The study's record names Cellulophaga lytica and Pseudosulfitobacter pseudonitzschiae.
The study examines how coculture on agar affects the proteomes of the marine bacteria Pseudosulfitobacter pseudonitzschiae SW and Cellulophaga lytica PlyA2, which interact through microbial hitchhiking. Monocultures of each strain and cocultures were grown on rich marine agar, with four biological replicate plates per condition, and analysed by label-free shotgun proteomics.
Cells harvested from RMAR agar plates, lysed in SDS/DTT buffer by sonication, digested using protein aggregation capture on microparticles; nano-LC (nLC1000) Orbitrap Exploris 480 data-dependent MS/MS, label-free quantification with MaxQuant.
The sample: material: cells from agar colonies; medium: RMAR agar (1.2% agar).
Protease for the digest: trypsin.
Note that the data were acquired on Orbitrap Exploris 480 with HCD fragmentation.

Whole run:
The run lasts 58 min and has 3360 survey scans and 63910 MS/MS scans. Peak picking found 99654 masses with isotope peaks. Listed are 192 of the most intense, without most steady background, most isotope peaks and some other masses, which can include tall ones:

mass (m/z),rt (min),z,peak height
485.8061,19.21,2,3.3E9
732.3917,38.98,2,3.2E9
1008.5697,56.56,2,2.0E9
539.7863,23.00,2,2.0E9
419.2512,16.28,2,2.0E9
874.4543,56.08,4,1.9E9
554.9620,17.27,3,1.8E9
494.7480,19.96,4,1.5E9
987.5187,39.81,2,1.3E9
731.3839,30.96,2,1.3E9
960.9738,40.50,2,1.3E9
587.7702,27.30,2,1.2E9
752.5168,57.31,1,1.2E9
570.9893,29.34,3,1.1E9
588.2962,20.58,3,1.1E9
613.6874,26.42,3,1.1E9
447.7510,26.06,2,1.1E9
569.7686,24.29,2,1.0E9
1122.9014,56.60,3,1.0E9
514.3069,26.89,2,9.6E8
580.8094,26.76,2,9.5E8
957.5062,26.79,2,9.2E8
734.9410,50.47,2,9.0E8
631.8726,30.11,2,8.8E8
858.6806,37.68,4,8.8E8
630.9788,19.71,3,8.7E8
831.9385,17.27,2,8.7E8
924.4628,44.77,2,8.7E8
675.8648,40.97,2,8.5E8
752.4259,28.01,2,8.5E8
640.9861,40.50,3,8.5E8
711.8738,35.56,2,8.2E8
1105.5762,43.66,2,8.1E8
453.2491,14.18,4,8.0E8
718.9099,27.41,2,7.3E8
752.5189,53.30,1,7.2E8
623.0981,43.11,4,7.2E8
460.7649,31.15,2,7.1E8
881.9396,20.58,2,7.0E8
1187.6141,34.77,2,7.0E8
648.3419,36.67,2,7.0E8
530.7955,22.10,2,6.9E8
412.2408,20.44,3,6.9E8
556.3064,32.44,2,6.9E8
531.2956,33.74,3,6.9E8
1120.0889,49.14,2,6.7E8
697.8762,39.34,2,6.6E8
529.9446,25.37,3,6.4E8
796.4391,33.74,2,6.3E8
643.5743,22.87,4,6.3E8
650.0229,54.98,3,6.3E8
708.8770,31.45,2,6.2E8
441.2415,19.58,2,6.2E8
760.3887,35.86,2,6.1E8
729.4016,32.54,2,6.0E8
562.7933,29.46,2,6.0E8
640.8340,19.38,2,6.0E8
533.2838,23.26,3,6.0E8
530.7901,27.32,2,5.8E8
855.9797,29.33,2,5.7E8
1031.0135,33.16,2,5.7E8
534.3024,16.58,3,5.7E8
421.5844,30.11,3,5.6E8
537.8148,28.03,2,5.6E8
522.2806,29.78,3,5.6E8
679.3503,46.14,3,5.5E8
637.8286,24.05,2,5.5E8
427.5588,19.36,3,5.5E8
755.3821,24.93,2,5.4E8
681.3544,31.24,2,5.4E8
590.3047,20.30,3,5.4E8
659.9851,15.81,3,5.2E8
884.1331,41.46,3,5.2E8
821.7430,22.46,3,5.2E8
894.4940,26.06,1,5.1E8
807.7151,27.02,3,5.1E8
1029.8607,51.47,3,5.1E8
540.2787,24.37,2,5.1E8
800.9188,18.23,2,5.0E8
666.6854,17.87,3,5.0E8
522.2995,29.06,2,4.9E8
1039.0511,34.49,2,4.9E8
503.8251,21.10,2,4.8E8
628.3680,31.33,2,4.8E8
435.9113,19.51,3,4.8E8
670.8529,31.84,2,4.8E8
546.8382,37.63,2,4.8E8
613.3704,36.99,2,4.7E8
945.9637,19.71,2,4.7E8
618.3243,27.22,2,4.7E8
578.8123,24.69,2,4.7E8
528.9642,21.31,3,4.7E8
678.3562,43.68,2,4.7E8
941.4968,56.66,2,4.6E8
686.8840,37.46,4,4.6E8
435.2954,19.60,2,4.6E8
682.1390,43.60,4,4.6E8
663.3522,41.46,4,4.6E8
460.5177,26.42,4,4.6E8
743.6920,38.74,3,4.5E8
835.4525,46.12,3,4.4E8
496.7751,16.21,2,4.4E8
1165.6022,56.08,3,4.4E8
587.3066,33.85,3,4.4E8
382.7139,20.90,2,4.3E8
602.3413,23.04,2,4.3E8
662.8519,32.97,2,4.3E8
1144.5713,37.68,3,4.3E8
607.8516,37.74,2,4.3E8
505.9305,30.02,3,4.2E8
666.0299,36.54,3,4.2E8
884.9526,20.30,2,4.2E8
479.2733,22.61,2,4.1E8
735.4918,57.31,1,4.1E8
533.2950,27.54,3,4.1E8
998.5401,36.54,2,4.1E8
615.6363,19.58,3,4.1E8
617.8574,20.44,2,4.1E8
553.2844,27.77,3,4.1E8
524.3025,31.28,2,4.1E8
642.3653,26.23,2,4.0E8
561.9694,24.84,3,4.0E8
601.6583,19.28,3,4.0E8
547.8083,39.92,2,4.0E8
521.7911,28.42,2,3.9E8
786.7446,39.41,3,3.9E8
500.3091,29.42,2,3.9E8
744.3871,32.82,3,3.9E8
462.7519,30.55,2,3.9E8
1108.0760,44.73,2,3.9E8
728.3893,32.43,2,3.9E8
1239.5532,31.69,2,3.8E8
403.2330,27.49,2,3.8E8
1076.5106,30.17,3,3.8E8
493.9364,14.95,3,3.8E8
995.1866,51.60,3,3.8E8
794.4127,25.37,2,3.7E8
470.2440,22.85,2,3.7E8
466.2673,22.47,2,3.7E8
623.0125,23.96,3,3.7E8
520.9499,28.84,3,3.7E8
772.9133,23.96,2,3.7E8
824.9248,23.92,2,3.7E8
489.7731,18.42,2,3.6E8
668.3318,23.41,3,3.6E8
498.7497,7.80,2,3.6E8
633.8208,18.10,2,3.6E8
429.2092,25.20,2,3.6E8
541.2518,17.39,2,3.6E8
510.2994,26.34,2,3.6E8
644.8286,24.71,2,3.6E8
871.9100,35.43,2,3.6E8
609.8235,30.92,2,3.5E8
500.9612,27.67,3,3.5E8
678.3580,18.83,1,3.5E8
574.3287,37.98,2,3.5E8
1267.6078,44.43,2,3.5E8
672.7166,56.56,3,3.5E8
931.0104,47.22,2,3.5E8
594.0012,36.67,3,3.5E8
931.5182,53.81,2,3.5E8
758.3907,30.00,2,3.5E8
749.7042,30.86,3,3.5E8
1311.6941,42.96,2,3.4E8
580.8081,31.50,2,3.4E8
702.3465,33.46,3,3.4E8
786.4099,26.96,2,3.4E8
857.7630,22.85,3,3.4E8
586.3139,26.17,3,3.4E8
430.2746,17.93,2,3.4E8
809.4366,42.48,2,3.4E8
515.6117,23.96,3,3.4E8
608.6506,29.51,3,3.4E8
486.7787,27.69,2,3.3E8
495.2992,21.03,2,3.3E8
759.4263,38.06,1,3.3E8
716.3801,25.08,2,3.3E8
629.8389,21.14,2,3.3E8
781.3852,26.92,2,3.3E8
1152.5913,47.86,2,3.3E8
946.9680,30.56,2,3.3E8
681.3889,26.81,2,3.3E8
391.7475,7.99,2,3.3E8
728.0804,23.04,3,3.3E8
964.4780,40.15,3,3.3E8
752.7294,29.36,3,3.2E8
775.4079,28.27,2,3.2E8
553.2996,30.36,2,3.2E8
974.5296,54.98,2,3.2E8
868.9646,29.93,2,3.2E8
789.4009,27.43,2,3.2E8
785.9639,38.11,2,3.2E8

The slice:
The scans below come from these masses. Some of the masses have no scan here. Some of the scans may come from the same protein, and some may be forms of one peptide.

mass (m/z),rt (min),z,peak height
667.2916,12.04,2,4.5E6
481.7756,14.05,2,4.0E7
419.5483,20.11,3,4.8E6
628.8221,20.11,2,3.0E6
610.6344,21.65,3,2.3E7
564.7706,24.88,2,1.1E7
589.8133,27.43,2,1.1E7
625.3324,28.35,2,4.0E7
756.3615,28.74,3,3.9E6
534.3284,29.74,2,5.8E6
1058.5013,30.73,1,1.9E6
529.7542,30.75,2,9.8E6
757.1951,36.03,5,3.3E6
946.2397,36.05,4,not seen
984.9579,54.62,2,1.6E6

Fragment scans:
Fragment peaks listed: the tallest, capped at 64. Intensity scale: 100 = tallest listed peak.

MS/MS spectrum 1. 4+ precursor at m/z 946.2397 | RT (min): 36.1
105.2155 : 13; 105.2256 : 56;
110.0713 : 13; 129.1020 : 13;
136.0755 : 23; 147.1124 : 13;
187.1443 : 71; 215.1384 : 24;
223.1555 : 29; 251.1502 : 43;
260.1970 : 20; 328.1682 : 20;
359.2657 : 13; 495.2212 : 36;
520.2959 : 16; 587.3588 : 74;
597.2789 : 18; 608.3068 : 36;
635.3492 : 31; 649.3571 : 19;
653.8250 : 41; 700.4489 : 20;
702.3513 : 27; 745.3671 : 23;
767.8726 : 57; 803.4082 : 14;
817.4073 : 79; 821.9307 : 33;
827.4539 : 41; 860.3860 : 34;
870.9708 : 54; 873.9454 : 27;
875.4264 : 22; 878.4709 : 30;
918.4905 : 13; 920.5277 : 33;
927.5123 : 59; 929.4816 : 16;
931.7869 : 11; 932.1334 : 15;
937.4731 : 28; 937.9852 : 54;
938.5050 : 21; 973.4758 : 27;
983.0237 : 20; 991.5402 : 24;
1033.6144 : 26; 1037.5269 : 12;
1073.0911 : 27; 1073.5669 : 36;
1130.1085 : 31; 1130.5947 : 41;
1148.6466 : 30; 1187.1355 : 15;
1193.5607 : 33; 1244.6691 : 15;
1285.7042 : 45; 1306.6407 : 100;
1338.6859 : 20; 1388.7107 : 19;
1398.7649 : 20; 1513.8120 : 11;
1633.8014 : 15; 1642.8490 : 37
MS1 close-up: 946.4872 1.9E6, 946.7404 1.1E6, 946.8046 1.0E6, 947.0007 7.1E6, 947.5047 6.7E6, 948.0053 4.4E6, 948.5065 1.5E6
Peak annotations: 147.1124 [y1 +K], 520.2959 [y5], 827.4539 [y15++], 870.9708 [y16++ +S], 927.5123 [y17++ +L], 991.5402 [y18++ +Q], 1073.0911 [y19++ +Y], 1130.1085 [y20++ +N], 1388.7107 [y25++], 215.1384 [b2 +TI], 129.1020 [y1-H2O], 918.4905 [y17-H2O++], 983.0237 [y18-NH3++], 875.4264 [b8-H2O], 187.1443 [a2], 110.0713 [immonium H], 136.0755 [immonium Y]
Hits:
* TISLEEYGITSTDINYQLSPSELHKITLDKGMGK (90%)
Probable second peptide in the scan: HIEDLHDLGYLPMVIK [z=2] - 251.1502 [b2], 260.1970 [y2], 359.2657 [y3], 495.2212 [b4], 587.3588 [y5], 608.3068 [b5], 745.3671 [b6], 860.3860 [b7], 920.5277 [y8], 973.4758 [b8], 1033.6144 [y9], 1148.6466 [y10], 1193.5607 [b10], 1285.7042 [y11], 1306.6407 [b11], 1513.8120 [y13], 1633.8014 [b14], 1642.8490 [y14]

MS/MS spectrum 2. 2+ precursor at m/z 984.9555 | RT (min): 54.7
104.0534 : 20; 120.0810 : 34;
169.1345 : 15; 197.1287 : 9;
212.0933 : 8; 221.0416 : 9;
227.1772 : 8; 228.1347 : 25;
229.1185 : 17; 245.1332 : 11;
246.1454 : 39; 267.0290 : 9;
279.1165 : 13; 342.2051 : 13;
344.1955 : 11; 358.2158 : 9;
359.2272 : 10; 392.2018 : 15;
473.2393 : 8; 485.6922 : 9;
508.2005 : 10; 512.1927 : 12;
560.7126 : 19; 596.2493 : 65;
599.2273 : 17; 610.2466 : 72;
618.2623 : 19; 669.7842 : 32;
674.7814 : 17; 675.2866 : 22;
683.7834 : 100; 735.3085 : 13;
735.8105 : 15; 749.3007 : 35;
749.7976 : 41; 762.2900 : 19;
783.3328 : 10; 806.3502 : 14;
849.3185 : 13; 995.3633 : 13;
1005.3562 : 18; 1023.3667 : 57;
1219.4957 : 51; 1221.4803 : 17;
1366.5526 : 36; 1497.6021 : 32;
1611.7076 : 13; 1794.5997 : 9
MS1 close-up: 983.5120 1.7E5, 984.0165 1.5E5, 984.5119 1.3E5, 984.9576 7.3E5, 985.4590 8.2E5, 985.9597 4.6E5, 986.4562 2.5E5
Peak annotations: 246.1454 [y2 +NL], 359.2272 [y3 +L], 599.2273 [b6], 762.2900 [b7 +Y], 849.3185 [b8 +S], 1023.3667 [b9 +C[+71.0371]], 512.1927 [b9++], 560.7126 [b10++ +P], 1219.4957 [b11 +V], 610.2466 [b11++], 1366.5526 [b12 +F], 683.7834 [b12++], 1497.6021 [b13 +M], 749.3007 [b13++], 228.1347 [y2-H2O], 229.1185 [y2-NH3], 342.2051 [y3-NH3], 1005.3562 [b9-H2O], 674.7814 [b12-H2O++], 169.1345 [internal-PV-CO], 197.1287 [internal-PV], 227.1772 [internal-LL], 245.1332 [internal-ML], 279.1165 [internal-FM], 344.1955 [internal-PVF], 358.2158 [internal-MLL], 392.2018 [internal-FML], 104.0534 [immonium M], 120.0810 [immonium F], 675.2866 [b12-H2O++ isotope], 749.7976 [b13++ isotope]
Hits:
* MGDTGHYSC[+71.0371]PVFMLLNL (90%)

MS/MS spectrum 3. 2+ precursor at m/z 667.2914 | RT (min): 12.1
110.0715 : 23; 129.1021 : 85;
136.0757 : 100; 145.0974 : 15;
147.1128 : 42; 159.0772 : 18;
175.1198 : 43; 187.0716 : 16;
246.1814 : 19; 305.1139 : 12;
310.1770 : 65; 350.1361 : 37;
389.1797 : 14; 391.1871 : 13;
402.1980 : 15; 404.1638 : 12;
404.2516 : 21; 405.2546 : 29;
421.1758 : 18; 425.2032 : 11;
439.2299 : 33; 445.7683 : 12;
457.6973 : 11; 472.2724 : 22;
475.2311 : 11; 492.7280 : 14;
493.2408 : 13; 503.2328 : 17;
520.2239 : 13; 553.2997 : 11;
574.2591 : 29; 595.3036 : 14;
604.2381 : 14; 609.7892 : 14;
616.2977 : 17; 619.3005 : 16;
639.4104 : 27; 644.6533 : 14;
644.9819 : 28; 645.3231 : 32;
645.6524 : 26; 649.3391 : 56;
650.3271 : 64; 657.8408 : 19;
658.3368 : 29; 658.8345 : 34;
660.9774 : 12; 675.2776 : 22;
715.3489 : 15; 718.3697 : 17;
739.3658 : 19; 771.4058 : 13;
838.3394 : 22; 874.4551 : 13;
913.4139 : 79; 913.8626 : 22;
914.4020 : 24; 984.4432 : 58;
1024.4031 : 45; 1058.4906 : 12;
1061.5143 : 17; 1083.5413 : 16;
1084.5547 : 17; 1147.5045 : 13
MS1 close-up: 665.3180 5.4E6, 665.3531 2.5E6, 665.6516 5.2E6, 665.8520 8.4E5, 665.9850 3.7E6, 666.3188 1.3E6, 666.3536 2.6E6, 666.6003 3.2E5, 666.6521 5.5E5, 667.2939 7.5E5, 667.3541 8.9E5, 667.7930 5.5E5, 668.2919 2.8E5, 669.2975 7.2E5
Peak annotations: 147.1128 [y1 +K], 310.1770 [y2 +Y], 425.2032 [y3 +D], 553.2997 [y4 +K], 739.3658 [y6 +AD], 913.4139 [y7 +C[+71.0371]], 984.4432 [y8 +A], 492.7280 [y8++], 1147.5045 [y9 +Y], 574.2591 [y9++], 187.0716 [b2 +DA], 350.1361 [b3 +Y], 421.1758 [b4 +A], 1024.4031 [b9], 129.1021 [y1-H2O], 159.0772 [a2], 136.0757 [immonium Y]
Hits:
* DAYAC[+71.0371]ADKDYK (90%)

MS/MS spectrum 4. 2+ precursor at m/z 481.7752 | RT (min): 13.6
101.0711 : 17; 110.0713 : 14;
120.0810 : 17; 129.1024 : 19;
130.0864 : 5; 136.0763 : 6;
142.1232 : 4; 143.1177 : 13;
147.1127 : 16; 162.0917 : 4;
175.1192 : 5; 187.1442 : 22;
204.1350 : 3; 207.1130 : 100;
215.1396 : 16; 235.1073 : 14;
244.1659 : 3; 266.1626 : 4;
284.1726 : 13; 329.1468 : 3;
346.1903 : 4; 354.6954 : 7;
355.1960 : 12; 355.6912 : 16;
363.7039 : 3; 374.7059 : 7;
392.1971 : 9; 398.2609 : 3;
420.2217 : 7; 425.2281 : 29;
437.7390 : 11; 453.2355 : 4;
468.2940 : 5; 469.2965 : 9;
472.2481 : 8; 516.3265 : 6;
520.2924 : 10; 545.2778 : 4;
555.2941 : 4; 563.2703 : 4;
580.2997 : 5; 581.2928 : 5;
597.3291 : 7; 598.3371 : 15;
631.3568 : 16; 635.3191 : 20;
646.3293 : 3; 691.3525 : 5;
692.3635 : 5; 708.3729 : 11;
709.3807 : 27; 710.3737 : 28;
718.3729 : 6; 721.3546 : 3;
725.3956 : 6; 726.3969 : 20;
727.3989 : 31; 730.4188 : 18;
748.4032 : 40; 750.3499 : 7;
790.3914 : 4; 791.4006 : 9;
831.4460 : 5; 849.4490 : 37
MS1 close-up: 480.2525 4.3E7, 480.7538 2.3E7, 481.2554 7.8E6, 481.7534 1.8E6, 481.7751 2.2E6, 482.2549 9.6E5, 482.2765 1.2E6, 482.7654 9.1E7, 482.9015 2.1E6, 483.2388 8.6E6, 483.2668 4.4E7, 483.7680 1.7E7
Peak annotations: 147.1127 [y1 +K], 204.1350 [y2 +G], 392.1971 [y4 +GM], 520.2924 [y5 +K], 635.3191 [y6 +D], 748.4032 [y7 +L], 374.7059 [y7++], 849.4490 [y8 +T], 425.2281 [y8++], 215.1396 [b2 +IT], 129.1024 [y1-H2O], 130.0864 [y1-NH3], 831.4460 [y8-H2O], 187.1442 [a2]
Hits:
* ITLDKGMGK (90%)

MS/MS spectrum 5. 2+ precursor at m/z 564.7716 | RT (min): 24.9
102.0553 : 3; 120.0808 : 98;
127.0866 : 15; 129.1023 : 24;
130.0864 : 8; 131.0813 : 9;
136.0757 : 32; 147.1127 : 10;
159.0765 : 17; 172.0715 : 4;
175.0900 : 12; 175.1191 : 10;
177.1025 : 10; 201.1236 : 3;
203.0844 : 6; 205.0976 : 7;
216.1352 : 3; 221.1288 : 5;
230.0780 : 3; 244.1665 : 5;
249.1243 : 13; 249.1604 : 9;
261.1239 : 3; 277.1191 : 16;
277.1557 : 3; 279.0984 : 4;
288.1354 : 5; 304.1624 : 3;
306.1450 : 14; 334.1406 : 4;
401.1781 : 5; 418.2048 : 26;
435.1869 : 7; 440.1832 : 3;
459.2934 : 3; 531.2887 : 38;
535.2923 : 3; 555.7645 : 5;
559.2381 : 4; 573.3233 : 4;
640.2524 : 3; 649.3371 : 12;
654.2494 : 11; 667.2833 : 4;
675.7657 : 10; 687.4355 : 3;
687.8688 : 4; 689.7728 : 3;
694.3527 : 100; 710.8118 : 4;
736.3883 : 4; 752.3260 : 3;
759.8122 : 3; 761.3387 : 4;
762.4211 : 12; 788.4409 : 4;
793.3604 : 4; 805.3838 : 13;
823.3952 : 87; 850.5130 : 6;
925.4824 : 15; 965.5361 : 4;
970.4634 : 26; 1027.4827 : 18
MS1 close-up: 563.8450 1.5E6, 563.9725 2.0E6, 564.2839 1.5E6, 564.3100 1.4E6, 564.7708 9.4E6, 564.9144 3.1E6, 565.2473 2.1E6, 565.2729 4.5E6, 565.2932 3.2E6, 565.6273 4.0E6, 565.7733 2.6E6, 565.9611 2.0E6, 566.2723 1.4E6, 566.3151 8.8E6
Peak annotations: 175.1191 [y1 +R], 304.1624 [y2 +E], 418.2048 [y3 +N], 531.2887 [y4 +I], 694.3527 [y5 +Y], 823.3952 [y6 +E], 970.4634 [y7 +F], 1027.4827 [y8 +G], 159.0765 [b2 +TG], 306.1450 [b3 +F], 435.1869 [b4 +E], 401.1781 [y3-NH3], 805.3838 [y6-H2O], 288.1354 [b3-H2O], 131.0813 [a2], 555.7645 [precursor-H2O++], 177.1025 [internal-GF-CO], 205.0976 [internal-GF], 249.1243 [internal-FE-CO], 249.1604 [internal-YI-CO], 277.1191 [internal-FE], 277.1557 [internal-YI], 334.1406 [internal-GFE], 440.1832 [internal-FEY], 102.0553 [immonium E], 120.0808 [immonium F], 136.0757 [immonium Y]
Hits:
* TGFEYINER (99%)

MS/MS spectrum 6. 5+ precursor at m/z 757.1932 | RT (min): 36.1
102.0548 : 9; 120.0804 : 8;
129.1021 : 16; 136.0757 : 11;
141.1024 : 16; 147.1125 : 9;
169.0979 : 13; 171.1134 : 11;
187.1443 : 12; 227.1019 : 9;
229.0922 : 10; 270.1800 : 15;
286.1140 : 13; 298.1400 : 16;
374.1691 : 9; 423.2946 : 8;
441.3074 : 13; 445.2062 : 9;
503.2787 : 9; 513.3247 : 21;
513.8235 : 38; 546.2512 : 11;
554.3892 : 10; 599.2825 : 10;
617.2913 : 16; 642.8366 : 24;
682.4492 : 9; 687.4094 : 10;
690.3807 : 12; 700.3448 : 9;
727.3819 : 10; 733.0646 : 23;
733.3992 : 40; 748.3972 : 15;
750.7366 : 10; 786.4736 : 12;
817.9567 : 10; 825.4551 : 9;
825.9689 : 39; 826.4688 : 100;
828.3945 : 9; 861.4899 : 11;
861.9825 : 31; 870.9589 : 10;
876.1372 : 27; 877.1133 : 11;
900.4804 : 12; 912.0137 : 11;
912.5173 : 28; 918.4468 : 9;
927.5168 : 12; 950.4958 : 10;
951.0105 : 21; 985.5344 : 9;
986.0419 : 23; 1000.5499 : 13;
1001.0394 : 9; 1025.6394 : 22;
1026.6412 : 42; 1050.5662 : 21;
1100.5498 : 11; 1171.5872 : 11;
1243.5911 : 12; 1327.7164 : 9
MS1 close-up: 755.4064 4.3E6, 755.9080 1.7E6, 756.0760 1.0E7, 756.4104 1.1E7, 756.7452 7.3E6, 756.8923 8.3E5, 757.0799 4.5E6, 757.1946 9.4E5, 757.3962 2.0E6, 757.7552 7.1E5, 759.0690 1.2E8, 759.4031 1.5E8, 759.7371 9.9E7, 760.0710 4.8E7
Same neutral mass as scan 1, in a different charge state and at about the same time. Shared peaks include scan 1's y1, y16++ and y17++.
Peak annotations: 147.1125 [y1 +K], 748.3972 [y7], 870.9589 [y16++], 927.5168 [y17++ +L], 129.1021 [y1-H2O], 187.1443 [a2], 102.0548 [immonium E], 136.0757 [immonium Y]
Hits:
* TISLEEYGITSTDINYQLSPSELHKITLDKGMGK (60%)
Probable second peptide in the scan: APEFTAPNLNGEPLALKDALGK [z=3] - 169.0979 [b2], 298.1400 [b3], 445.2062 [b4], 503.2787 [y5], 617.2913 [b6], 828.3945 [b8], 1025.6394 [y10]

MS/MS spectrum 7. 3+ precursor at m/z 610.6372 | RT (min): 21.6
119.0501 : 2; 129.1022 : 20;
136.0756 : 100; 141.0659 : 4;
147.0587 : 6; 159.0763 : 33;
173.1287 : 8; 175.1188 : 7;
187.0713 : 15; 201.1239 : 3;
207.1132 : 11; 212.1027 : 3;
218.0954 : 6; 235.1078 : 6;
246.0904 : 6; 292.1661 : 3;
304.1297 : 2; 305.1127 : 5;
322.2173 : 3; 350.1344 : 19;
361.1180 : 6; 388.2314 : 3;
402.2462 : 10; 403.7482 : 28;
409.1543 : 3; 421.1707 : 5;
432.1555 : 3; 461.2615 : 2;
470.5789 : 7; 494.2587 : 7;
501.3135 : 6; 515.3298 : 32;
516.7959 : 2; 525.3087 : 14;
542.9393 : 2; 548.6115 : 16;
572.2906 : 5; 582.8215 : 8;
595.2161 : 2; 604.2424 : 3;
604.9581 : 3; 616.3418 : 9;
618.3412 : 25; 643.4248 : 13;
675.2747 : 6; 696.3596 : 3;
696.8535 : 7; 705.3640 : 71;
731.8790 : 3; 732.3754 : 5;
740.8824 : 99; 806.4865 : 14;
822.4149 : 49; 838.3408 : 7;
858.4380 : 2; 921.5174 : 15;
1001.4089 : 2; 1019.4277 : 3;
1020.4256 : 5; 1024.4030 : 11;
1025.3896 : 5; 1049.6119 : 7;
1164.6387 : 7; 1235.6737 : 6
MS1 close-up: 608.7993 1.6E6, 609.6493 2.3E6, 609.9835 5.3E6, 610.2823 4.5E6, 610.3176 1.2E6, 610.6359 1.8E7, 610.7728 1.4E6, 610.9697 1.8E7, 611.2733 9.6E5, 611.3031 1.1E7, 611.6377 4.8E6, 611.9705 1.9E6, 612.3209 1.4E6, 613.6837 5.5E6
Compared with scan 3, this peptide measures about 496.32 Da heavier. Shared peaks include scan 3's b2, b3, b4 and b9. Shifted by that mass: scan 3's y1 to 643.4248 (y5 here), y2 to 806.4865 (y6 here), y3 to 921.5174 (y7 here), y4 to 1049.6119 (y8 here), y6 to 1235.6737 (y10 here).
Peak annotations: 175.1188 [y1 +R], 402.2462 [y3 +NI], 515.3298 [y4 +L], 643.4248 [y5 +K], 322.2173 [y5++], 806.4865 [y6 +Y], 403.7482 [y6++], 921.5174 [y7 +D], 461.2615 [y7++], 1049.6119 [y8 +K], 525.3087 [y8++], 1164.6387 [y9 +D], 582.8215 [y9++], 1235.6737 [y10 +A], 618.3412 [y10++], 705.3640 [y11++ +C[+71.0371]], 740.8824 [y12++ +A], 494.2587 [y12+++], 822.4149 [y13++ +Y], 548.6115 [y13+++], 572.2906 [y14+++ +A], 187.0713 [b2 +DA], 350.1344 [b3 +Y], 421.1707 [b4 +A], 595.2161 [b5 +C[+71.0371]], 1024.4030 [b9], 516.7959 [y8-NH3++], 696.3596 [y11-H2O++], 696.8535 [y11-NH3++], 731.8790 [y12-H2O++], 732.3754 [y12-NH3++], 159.0763 [a2], 604.9581 [precursor-NH3+++], 207.1132 [internal-AY-CO], 218.0954 [internal-AC[+71.0371]-CO], 235.1078 [internal-AY], 246.0904 [internal-AC[+71.0371]], 292.1661 [internal-YK], 361.1180 [internal-C[+71.0371]AD], 409.1543 [internal-YAC[+71.0371]], 432.1555 [internal-AC[+71.0371]AD], 136.0756 [immonium Y]
Hits:
* DAYAC[+71.0371]ADKDYKLNIR (90%)

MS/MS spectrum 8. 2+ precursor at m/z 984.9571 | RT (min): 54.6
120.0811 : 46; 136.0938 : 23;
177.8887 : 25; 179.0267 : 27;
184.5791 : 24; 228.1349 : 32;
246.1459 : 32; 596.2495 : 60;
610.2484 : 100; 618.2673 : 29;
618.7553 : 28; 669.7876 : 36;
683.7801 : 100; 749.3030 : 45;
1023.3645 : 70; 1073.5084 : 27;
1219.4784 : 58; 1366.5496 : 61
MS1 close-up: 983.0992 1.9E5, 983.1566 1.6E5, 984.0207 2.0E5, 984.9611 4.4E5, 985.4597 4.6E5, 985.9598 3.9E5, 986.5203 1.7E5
The same precursor as scan 2 and at about the same time. Shared peaks include scan 2's b9, b11, b11++, b12, b12++, b13++ and y2.
Peak annotations: 246.1459 [y2 +NL], 1023.3645 [b9], 1219.4784 [b11 +PV], 610.2484 [b11++], 1366.5496 [b12 +F], 683.7801 [b12++], 749.3030 [b13++ +M], 228.1349 [y2-H2O], 120.0811 [immonium F]
Hits:
* MGDTGHYSC[+71.0371]PVFMLLNL (90%)

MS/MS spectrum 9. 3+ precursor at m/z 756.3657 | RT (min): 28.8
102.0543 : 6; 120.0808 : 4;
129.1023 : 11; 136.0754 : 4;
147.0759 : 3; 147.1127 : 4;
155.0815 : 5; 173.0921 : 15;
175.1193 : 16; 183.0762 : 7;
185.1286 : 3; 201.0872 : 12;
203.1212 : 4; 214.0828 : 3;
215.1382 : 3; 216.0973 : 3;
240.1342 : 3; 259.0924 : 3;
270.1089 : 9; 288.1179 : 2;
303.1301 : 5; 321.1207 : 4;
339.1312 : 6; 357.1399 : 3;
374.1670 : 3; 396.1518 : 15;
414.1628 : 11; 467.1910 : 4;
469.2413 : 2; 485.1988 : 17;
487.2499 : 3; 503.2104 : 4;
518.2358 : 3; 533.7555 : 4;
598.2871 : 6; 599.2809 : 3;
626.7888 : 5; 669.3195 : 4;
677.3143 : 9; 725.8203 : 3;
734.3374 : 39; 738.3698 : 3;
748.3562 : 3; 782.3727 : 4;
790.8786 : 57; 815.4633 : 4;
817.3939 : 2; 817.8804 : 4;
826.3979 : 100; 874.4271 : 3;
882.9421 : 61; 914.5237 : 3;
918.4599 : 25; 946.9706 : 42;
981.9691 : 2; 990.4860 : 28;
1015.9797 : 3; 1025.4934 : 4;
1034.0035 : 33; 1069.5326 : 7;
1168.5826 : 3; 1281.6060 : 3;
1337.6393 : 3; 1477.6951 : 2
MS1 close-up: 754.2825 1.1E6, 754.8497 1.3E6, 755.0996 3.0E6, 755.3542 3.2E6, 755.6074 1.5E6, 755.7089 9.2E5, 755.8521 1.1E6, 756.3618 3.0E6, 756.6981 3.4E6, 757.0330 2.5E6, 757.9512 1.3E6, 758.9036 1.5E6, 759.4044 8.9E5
Peak annotations: 175.1193 [y1 +R], 518.2358 [y4 +PMD], 533.7555 [y9++], 598.2871 [y10++ +E], 626.7888 [y11++ +G], 677.3143 [y12++ +T], 734.3374 [y13++ +N], 790.8786 [y14++ +I], 826.3979 [y15++ +A], 882.9421 [y16++ +L], 918.4599 [y17++ +A], 946.9706 [y18++ +G], 990.4860 [y19++ +S], 1034.0035 [y20++ +S], 201.0872 [b2 +EA], 288.1179 [b3 +S], 503.2104 [b6 +SGA], 725.8203 [y13-NH3++], 782.3727 [y14-NH3++], 817.3939 [y15-H2O++], 817.8804 [y15-NH3++], 874.4271 [y16-NH3++], 981.9691 [y19-NH3++], 1025.4934 [y20-NH3++], 183.0762 [b2-H2O], 270.1089 [b3-H2O], 357.1399 [b4-H2O], 414.1628 [b5-H2O], 485.1988 [b6-H2O], 669.3195 [b8-H2O], 102.0543 [a1], 173.0921 [a2], 185.1286 [internal-AL], 216.0973 [internal-NT], 303.1301 [internal-ASSG], 120.0808 [immonium F]
Hits:
* EASSGALAINTGEFTGRSPMDR (99%)

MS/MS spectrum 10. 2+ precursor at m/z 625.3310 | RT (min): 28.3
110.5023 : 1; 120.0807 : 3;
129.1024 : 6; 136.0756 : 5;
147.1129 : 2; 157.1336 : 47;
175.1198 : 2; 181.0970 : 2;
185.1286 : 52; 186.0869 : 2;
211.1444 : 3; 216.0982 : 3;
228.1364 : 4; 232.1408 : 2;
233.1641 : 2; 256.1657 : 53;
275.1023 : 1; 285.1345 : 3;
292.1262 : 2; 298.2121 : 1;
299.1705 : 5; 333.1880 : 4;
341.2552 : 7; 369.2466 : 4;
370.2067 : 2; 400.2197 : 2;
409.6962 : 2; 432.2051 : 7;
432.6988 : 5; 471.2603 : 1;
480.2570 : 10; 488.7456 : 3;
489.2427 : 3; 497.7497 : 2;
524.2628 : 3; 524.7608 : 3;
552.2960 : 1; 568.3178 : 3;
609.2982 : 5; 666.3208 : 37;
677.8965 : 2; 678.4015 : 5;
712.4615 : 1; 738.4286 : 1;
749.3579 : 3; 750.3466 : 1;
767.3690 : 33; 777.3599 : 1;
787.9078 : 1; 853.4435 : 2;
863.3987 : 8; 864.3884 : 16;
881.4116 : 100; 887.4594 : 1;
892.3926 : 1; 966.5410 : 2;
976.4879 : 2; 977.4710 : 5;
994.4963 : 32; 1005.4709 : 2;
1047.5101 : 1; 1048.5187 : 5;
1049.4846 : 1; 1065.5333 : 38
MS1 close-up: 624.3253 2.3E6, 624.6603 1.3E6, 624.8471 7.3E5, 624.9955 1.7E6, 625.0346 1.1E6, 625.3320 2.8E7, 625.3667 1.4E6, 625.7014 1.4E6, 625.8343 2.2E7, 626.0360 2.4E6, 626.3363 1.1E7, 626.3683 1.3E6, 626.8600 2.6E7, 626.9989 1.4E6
Peak annotations: 175.1198 [y1 +R], 232.1408 [y2 +G], 333.1880 [y3 +T], 480.2570 [y4 +F], 609.2982 [y5 +E], 666.3208 [y6 +G], 767.3690 [y7 +T], 881.4116 [y8 +N], 994.4963 [y9 +I], 497.7497 [y9++], 1065.5333 [y10 +A], 185.1286 [b2 +AL], 256.1657 [b3 +A], 369.2466 [b4 +I], 749.3579 [y7-H2O], 750.3466 [y7-NH3], 863.3987 [y8-H2O], 864.3884 [y8-NH3], 432.2051 [y8-H2O++], 432.6988 [y8-NH3++], 976.4879 [y9-H2O], 977.4710 [y9-NH3], 488.7456 [y9-H2O++], 489.2427 [y9-NH3++], 524.2628 [y10-H2O++], 524.7608 [y10-NH3++], 157.1336 [a2], 341.2552 [a4], 216.0982 [internal-NT], 228.1364 [internal-IN], 298.2121 [internal-LAI], 299.1705 [internal-AIN], 400.2197 [internal-AINT], 120.0807 [immonium F]
Hits:
* ALAINTGEFTGR (99%)

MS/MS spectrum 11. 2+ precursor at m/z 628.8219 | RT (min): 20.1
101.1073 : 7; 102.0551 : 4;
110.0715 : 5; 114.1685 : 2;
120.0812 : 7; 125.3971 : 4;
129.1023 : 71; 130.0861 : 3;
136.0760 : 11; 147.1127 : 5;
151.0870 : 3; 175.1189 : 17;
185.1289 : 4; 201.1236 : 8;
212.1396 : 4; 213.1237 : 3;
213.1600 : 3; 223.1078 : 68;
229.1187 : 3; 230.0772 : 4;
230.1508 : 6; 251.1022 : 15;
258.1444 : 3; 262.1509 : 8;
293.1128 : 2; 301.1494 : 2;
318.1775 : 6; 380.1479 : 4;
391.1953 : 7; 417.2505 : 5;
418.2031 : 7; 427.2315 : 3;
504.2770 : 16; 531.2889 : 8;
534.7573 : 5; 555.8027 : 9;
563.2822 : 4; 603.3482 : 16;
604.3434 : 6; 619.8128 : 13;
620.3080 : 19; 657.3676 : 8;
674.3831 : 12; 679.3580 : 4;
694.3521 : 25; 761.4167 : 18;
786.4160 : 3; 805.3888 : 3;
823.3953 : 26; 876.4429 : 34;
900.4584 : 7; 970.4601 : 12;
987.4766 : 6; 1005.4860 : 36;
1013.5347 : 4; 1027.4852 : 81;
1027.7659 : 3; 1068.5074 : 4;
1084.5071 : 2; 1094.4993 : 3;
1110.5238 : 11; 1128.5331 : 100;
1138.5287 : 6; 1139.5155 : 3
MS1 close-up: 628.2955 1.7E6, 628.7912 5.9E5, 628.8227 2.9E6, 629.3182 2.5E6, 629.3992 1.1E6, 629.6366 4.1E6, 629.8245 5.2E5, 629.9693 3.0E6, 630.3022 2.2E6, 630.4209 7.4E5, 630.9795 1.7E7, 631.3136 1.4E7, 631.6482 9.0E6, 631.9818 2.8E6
Compared with scan 5, this peptide measures about 128.10 Da heavier. Shared peaks include that scan's y1, y3, y4, y5, y6, y7 and y8. Shifted by that mass: that scan's b4 to 563.2822 (b5 here).
Peak annotations: 175.1189 [y1 +R], 418.2031 [y3 +NE], 531.2889 [y4 +I], 694.3521 [y5 +Y], 823.3953 [y6 +E], 970.4601 [y7 +F], 1027.4852 [y8 +G], 1128.5331 [y9 +T], 230.1508 [b2 +KT], 563.2822 [b5 +GFE], 805.3888 [y6-H2O], 1110.5238 [y9-H2O], 212.1396 [b2-H2O], 213.1237 [b2-NH3], 101.1073 [a1], 619.8128 [precursor-H2O++], 620.3080 [precursor-NH3++], 293.1128 [internal-EY], 102.0551 [immonium E], 120.0812 [immonium F], 136.0760 [immonium Y]
Hits:
* KTGFEYINER (99%)
Probable second peptide in the scan: SYEDSAVLESR [z=2] - 251.1022 [b2], 262.1509 [y2], 380.1479 [b3], 391.1953 [y3], 504.2770 [y4], 603.3482 [y5], 674.3831 [y6], 761.4167 [y7], 876.4429 [y8], 1005.4860 [y9]

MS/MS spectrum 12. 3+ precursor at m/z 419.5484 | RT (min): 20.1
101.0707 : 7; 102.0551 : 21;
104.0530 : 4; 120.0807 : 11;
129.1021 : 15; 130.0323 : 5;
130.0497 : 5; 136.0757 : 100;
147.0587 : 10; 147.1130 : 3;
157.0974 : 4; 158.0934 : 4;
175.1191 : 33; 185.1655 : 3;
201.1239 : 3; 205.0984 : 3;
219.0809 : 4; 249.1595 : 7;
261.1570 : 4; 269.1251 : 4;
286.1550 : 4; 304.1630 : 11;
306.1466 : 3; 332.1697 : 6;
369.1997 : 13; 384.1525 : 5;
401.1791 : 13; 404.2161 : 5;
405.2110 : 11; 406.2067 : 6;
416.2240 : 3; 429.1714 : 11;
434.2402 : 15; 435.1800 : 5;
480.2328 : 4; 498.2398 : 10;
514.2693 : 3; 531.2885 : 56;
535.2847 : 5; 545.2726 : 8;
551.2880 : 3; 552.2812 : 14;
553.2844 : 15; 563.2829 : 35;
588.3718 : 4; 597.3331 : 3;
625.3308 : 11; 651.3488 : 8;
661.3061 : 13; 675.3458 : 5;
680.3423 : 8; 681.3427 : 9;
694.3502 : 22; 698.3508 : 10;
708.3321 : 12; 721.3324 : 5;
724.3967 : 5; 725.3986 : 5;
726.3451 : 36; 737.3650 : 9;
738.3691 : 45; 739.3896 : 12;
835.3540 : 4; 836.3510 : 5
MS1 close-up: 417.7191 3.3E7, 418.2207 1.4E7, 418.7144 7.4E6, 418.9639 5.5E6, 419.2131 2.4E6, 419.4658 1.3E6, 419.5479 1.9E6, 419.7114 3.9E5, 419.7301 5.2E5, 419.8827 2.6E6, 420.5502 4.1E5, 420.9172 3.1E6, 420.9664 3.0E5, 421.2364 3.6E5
Same neutral mass as scan 11, in a different charge state and at about the same time. Recurring here: that scan's b5, y1, y4 and y5.
Peak annotations: 175.1191 [y1 +R], 304.1630 [y2 +E], 531.2885 [y4 +IN], 694.3502 [y5 +Y], 434.2402 [b4], 563.2829 [b5 +E], 726.3451 [b6 +Y], 158.0934 [y1-NH3], 286.1550 [y2-H2O], 401.1791 [y3-NH3], 545.2726 [b5-H2O], 708.3321 [b6-H2O], 535.2847 [a5], 698.3508 [a6], 205.0984 [internal-GF], 306.1466 [internal-TGF], 102.0551 [immonium E], 120.0807 [immonium F], 136.0757 [immonium Y]
Hits:
* KTGFEYINER (99%)

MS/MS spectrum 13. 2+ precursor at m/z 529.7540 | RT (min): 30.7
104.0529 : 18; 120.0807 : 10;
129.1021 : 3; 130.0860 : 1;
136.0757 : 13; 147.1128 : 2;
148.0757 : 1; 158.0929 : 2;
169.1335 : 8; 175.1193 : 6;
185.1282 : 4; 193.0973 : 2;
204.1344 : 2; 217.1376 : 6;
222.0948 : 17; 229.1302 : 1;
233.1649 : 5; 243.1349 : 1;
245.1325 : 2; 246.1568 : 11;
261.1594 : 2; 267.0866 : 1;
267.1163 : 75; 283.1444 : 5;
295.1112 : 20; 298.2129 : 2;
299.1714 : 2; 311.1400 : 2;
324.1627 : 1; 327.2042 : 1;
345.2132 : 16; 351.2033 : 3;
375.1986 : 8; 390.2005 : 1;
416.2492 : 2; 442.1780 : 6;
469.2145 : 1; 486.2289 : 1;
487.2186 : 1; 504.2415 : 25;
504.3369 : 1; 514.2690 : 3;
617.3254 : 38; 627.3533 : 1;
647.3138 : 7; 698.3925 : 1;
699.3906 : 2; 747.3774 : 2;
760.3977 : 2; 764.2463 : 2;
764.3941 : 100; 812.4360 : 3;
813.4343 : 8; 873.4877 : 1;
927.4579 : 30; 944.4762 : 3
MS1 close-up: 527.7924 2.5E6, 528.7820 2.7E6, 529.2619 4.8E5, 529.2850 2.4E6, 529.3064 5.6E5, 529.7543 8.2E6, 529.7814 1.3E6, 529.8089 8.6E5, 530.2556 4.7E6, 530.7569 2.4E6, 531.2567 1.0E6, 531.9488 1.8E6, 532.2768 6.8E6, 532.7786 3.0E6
Peak annotations: 175.1193 [y1 +R], 246.1568 [y2 +A], 375.1986 [y3 +E], 504.2415 [y4 +E], 617.3254 [y5 +L], 764.3941 [y6 +F], 927.4579 [y7 +Y], 295.1112 [b2 +MY], 442.1780 [b3 +F], 158.0929 [y1-NH3], 229.1302 [y2-NH3], 486.2289 [y4-H2O], 487.2186 [y4-NH3], 267.1163 [a2], 233.1649 [internal-FL-CO], 243.1349 [internal-LE], 261.1594 [internal-FL], 283.1444 [internal-YF-CO], 311.1400 [internal-YF], 390.2005 [internal-FLE], 104.0529 [immonium M], 120.0807 [immonium F], 136.0757 [immonium Y]
Hits:
* MYFLEEAR (99%)

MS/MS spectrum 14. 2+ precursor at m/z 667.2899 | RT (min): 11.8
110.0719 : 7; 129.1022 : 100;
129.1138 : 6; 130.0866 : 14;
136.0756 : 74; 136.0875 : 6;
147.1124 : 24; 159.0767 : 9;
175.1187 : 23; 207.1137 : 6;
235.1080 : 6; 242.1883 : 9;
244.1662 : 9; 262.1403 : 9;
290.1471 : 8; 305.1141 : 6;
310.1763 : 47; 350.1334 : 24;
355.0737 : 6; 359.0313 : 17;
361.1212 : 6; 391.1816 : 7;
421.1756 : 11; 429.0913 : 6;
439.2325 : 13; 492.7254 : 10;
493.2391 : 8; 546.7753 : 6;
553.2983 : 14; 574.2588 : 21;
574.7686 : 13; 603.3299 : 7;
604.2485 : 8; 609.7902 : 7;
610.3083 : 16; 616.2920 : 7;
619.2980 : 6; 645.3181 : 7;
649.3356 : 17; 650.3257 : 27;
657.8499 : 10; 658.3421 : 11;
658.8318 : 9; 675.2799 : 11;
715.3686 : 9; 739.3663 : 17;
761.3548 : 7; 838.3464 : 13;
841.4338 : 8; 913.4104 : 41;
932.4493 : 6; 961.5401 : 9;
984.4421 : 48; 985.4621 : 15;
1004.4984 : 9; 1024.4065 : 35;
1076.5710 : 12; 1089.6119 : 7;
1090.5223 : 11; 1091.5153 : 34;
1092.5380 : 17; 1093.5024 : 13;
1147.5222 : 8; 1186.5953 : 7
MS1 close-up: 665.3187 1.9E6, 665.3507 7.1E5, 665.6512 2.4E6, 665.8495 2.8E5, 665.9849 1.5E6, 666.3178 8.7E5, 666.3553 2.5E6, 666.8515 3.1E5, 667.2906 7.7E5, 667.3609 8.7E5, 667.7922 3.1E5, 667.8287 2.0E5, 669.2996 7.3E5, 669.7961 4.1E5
The same precursor as scan 3 and at about the same time. Shared peaks include scan 3's y2, y4, y6, y7, y8, y8++, y9 and y9++.
Peak annotations: 147.1124 [y1 +K], 310.1763 [y2 +Y], 553.2983 [y4 +KD], 739.3663 [y6 +AD], 913.4104 [y7 +C[+71.0371]], 984.4421 [y8 +A], 492.7254 [y8++], 1147.5222 [y9 +Y], 574.2588 [y9++], 350.1334 [b3 +DAY], 421.1756 [b4 +A], 1024.4065 [b9], 129.1022 [y1-H2O], 130.0866 [y1-NH3], 650.3257 [y5-H2O], 159.0767 [a2], 207.1137 [internal-AY-CO], 235.1080 [internal-AY], 136.0756 [immonium Y]
Hits:
* DAYAC[+71.0371]ADKDYK (90%)

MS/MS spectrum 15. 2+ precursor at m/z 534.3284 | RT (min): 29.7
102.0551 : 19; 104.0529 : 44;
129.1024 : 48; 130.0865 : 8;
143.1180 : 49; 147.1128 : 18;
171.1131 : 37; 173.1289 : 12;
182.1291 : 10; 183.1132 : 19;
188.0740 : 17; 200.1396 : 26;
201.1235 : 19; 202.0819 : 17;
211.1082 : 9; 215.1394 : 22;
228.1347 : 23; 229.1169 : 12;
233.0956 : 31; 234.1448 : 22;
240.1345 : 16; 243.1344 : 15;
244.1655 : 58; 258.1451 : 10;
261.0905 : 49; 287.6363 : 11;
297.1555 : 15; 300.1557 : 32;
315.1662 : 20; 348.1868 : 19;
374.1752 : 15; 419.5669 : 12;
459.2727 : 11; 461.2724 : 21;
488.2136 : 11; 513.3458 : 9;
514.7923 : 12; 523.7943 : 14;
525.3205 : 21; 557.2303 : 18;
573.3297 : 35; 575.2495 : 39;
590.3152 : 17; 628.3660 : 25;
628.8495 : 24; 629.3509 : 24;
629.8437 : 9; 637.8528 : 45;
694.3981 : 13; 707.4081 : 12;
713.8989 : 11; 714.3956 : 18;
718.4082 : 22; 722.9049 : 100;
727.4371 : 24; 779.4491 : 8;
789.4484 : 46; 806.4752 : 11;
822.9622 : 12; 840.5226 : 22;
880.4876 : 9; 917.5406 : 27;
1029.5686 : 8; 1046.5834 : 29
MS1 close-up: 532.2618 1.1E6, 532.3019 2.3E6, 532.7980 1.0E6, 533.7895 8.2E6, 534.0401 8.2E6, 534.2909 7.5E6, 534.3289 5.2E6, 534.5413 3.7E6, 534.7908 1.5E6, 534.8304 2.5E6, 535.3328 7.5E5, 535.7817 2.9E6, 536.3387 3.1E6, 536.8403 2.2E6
Peak annotations: 147.1128 [y1 +K], 244.1655 [y2 +P], 513.3458 [y5 +LGV], 628.3660 [y6 +D], 727.4371 [y7 +V], 840.5226 [y8 +L], 228.1347 [b2 +QV], 129.1024 [y1-H2O], 130.0865 [y1-NH3], 211.1082 [b2-NH3], 707.4081 [b7-H2O], 806.4752 [b8-H2O], 200.1396 [a2], 525.3205 [precursor-H2O++]
Hits:
* QVLVDLGVPK (99%)
Probable second peptide in the scan: MELNSIGLEVEKAKELNSK [z=4] - 234.1448 [y2], 261.0905 [b2], 348.1868 [y3], 374.1752 [b3], 461.2724 [y4], 575.2495 [b5], 590.3152 [y5], 718.4082 [y6], 789.4484 [y7], 917.5406 [y8], 1046.5834 [y9]

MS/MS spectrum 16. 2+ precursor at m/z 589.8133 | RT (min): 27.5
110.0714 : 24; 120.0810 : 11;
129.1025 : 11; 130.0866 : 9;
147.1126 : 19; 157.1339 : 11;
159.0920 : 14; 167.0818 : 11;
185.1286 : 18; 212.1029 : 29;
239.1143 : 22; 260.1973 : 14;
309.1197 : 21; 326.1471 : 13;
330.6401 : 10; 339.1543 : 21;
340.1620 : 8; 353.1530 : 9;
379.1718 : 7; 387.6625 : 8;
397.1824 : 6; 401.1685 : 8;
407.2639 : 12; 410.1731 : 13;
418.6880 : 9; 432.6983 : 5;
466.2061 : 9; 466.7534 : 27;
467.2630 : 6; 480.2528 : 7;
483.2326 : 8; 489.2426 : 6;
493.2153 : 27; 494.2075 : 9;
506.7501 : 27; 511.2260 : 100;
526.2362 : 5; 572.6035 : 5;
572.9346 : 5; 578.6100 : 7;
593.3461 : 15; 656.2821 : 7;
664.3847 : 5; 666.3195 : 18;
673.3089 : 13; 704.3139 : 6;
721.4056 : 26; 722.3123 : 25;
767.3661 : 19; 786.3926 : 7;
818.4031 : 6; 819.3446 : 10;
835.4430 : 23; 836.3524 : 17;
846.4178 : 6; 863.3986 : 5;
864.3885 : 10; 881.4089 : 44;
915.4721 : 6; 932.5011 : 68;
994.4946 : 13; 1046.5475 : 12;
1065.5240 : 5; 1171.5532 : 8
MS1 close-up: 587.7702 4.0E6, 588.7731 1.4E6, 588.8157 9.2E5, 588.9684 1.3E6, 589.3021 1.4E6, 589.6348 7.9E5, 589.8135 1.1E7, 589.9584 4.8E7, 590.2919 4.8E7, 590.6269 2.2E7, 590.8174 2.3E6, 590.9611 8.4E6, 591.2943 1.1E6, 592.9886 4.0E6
Compared with scan 10, this peptide measures about 71.04 Da lighter. Recurring here: scan 10's y4, y6, y7, y8, y9 and y10. Moved by the same mass: scan 10's b3 to 185.1286 (b2 here).
Peak annotations: 480.2528 [y4], 666.3195 [y6 +GE], 767.3661 [y7 +T], 881.4089 [y8 +N], 994.4946 [y9 +I], 1065.5240 [y10 +A], 185.1286 [b2 +LA], 863.3986 [y8-H2O], 864.3885 [y8-NH3], 432.6983 [y8-NH3++], 489.2426 [y9-NH3++], 157.1339 [a2], 120.0810 [immonium F]
Hits:
* LAINTGEFTGR (99%)

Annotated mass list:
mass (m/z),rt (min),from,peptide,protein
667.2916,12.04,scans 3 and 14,DAYAC[+71.0371]ADKDYK,pckA
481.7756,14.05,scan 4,ITLDKGMGK,pckA
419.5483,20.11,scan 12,KTGFEYINER,GCN5-related N-acetyltransferase (F0RF98)
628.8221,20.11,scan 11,KTGFEYINER,GCN5-related N-acetyltransferase (F0RF98)
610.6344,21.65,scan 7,DAYAC[+71.0371]ADKDYKLNIR,pckA
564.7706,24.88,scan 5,TGFEYINER,GCN5-related N-acetyltransferase (F0RF98)
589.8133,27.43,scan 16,LAINTGEFTGR,pckA
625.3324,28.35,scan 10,ALAINTGEFTGR,pckA
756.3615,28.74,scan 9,EASSGALAINTGEFTGRSPMDR,pckA
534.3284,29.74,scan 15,QVLVDLGVPK,GCN5-related N-acetyltransferase (F0RF98)
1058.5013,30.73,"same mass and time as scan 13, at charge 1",MYFLEEAR,GCN5-related N-acetyltransferase (F0RF98)
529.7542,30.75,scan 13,MYFLEEAR,GCN5-related N-acetyltransferase (F0RF98)
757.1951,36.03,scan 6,TISLEEYGITSTDINYQLSPSELHKITLDKGMGK (uncertain),"pckA, if the peptide is right"
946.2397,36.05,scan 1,TISLEEYGITSTDINYQLSPSELHKITLDKGMGK,pckA
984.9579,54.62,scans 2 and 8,MGDTGHYSC[+71.0371]PVFMLLNL,GCN5-related N-acetyltransferase (F0RF98)

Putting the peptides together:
- Scans 1, 3, 4, 7, 9, 10, 14 and 16: 7 peptides of Phosphoenolpyruvate carboxykinase (ATP) (pckA, F0RDJ9). These scans cover residues 10-65 and 111-125 of its 538 residues. Scan 6 may belong here too.
- Scans 2, 5, 8, 11, 12, 13 and 15: 5 peptides of GCN5-related N-acetyltransferase (Celly_3298, F0RF98). These scans cover residues 23-32, 87-94 and 135-161 of its 161 residues.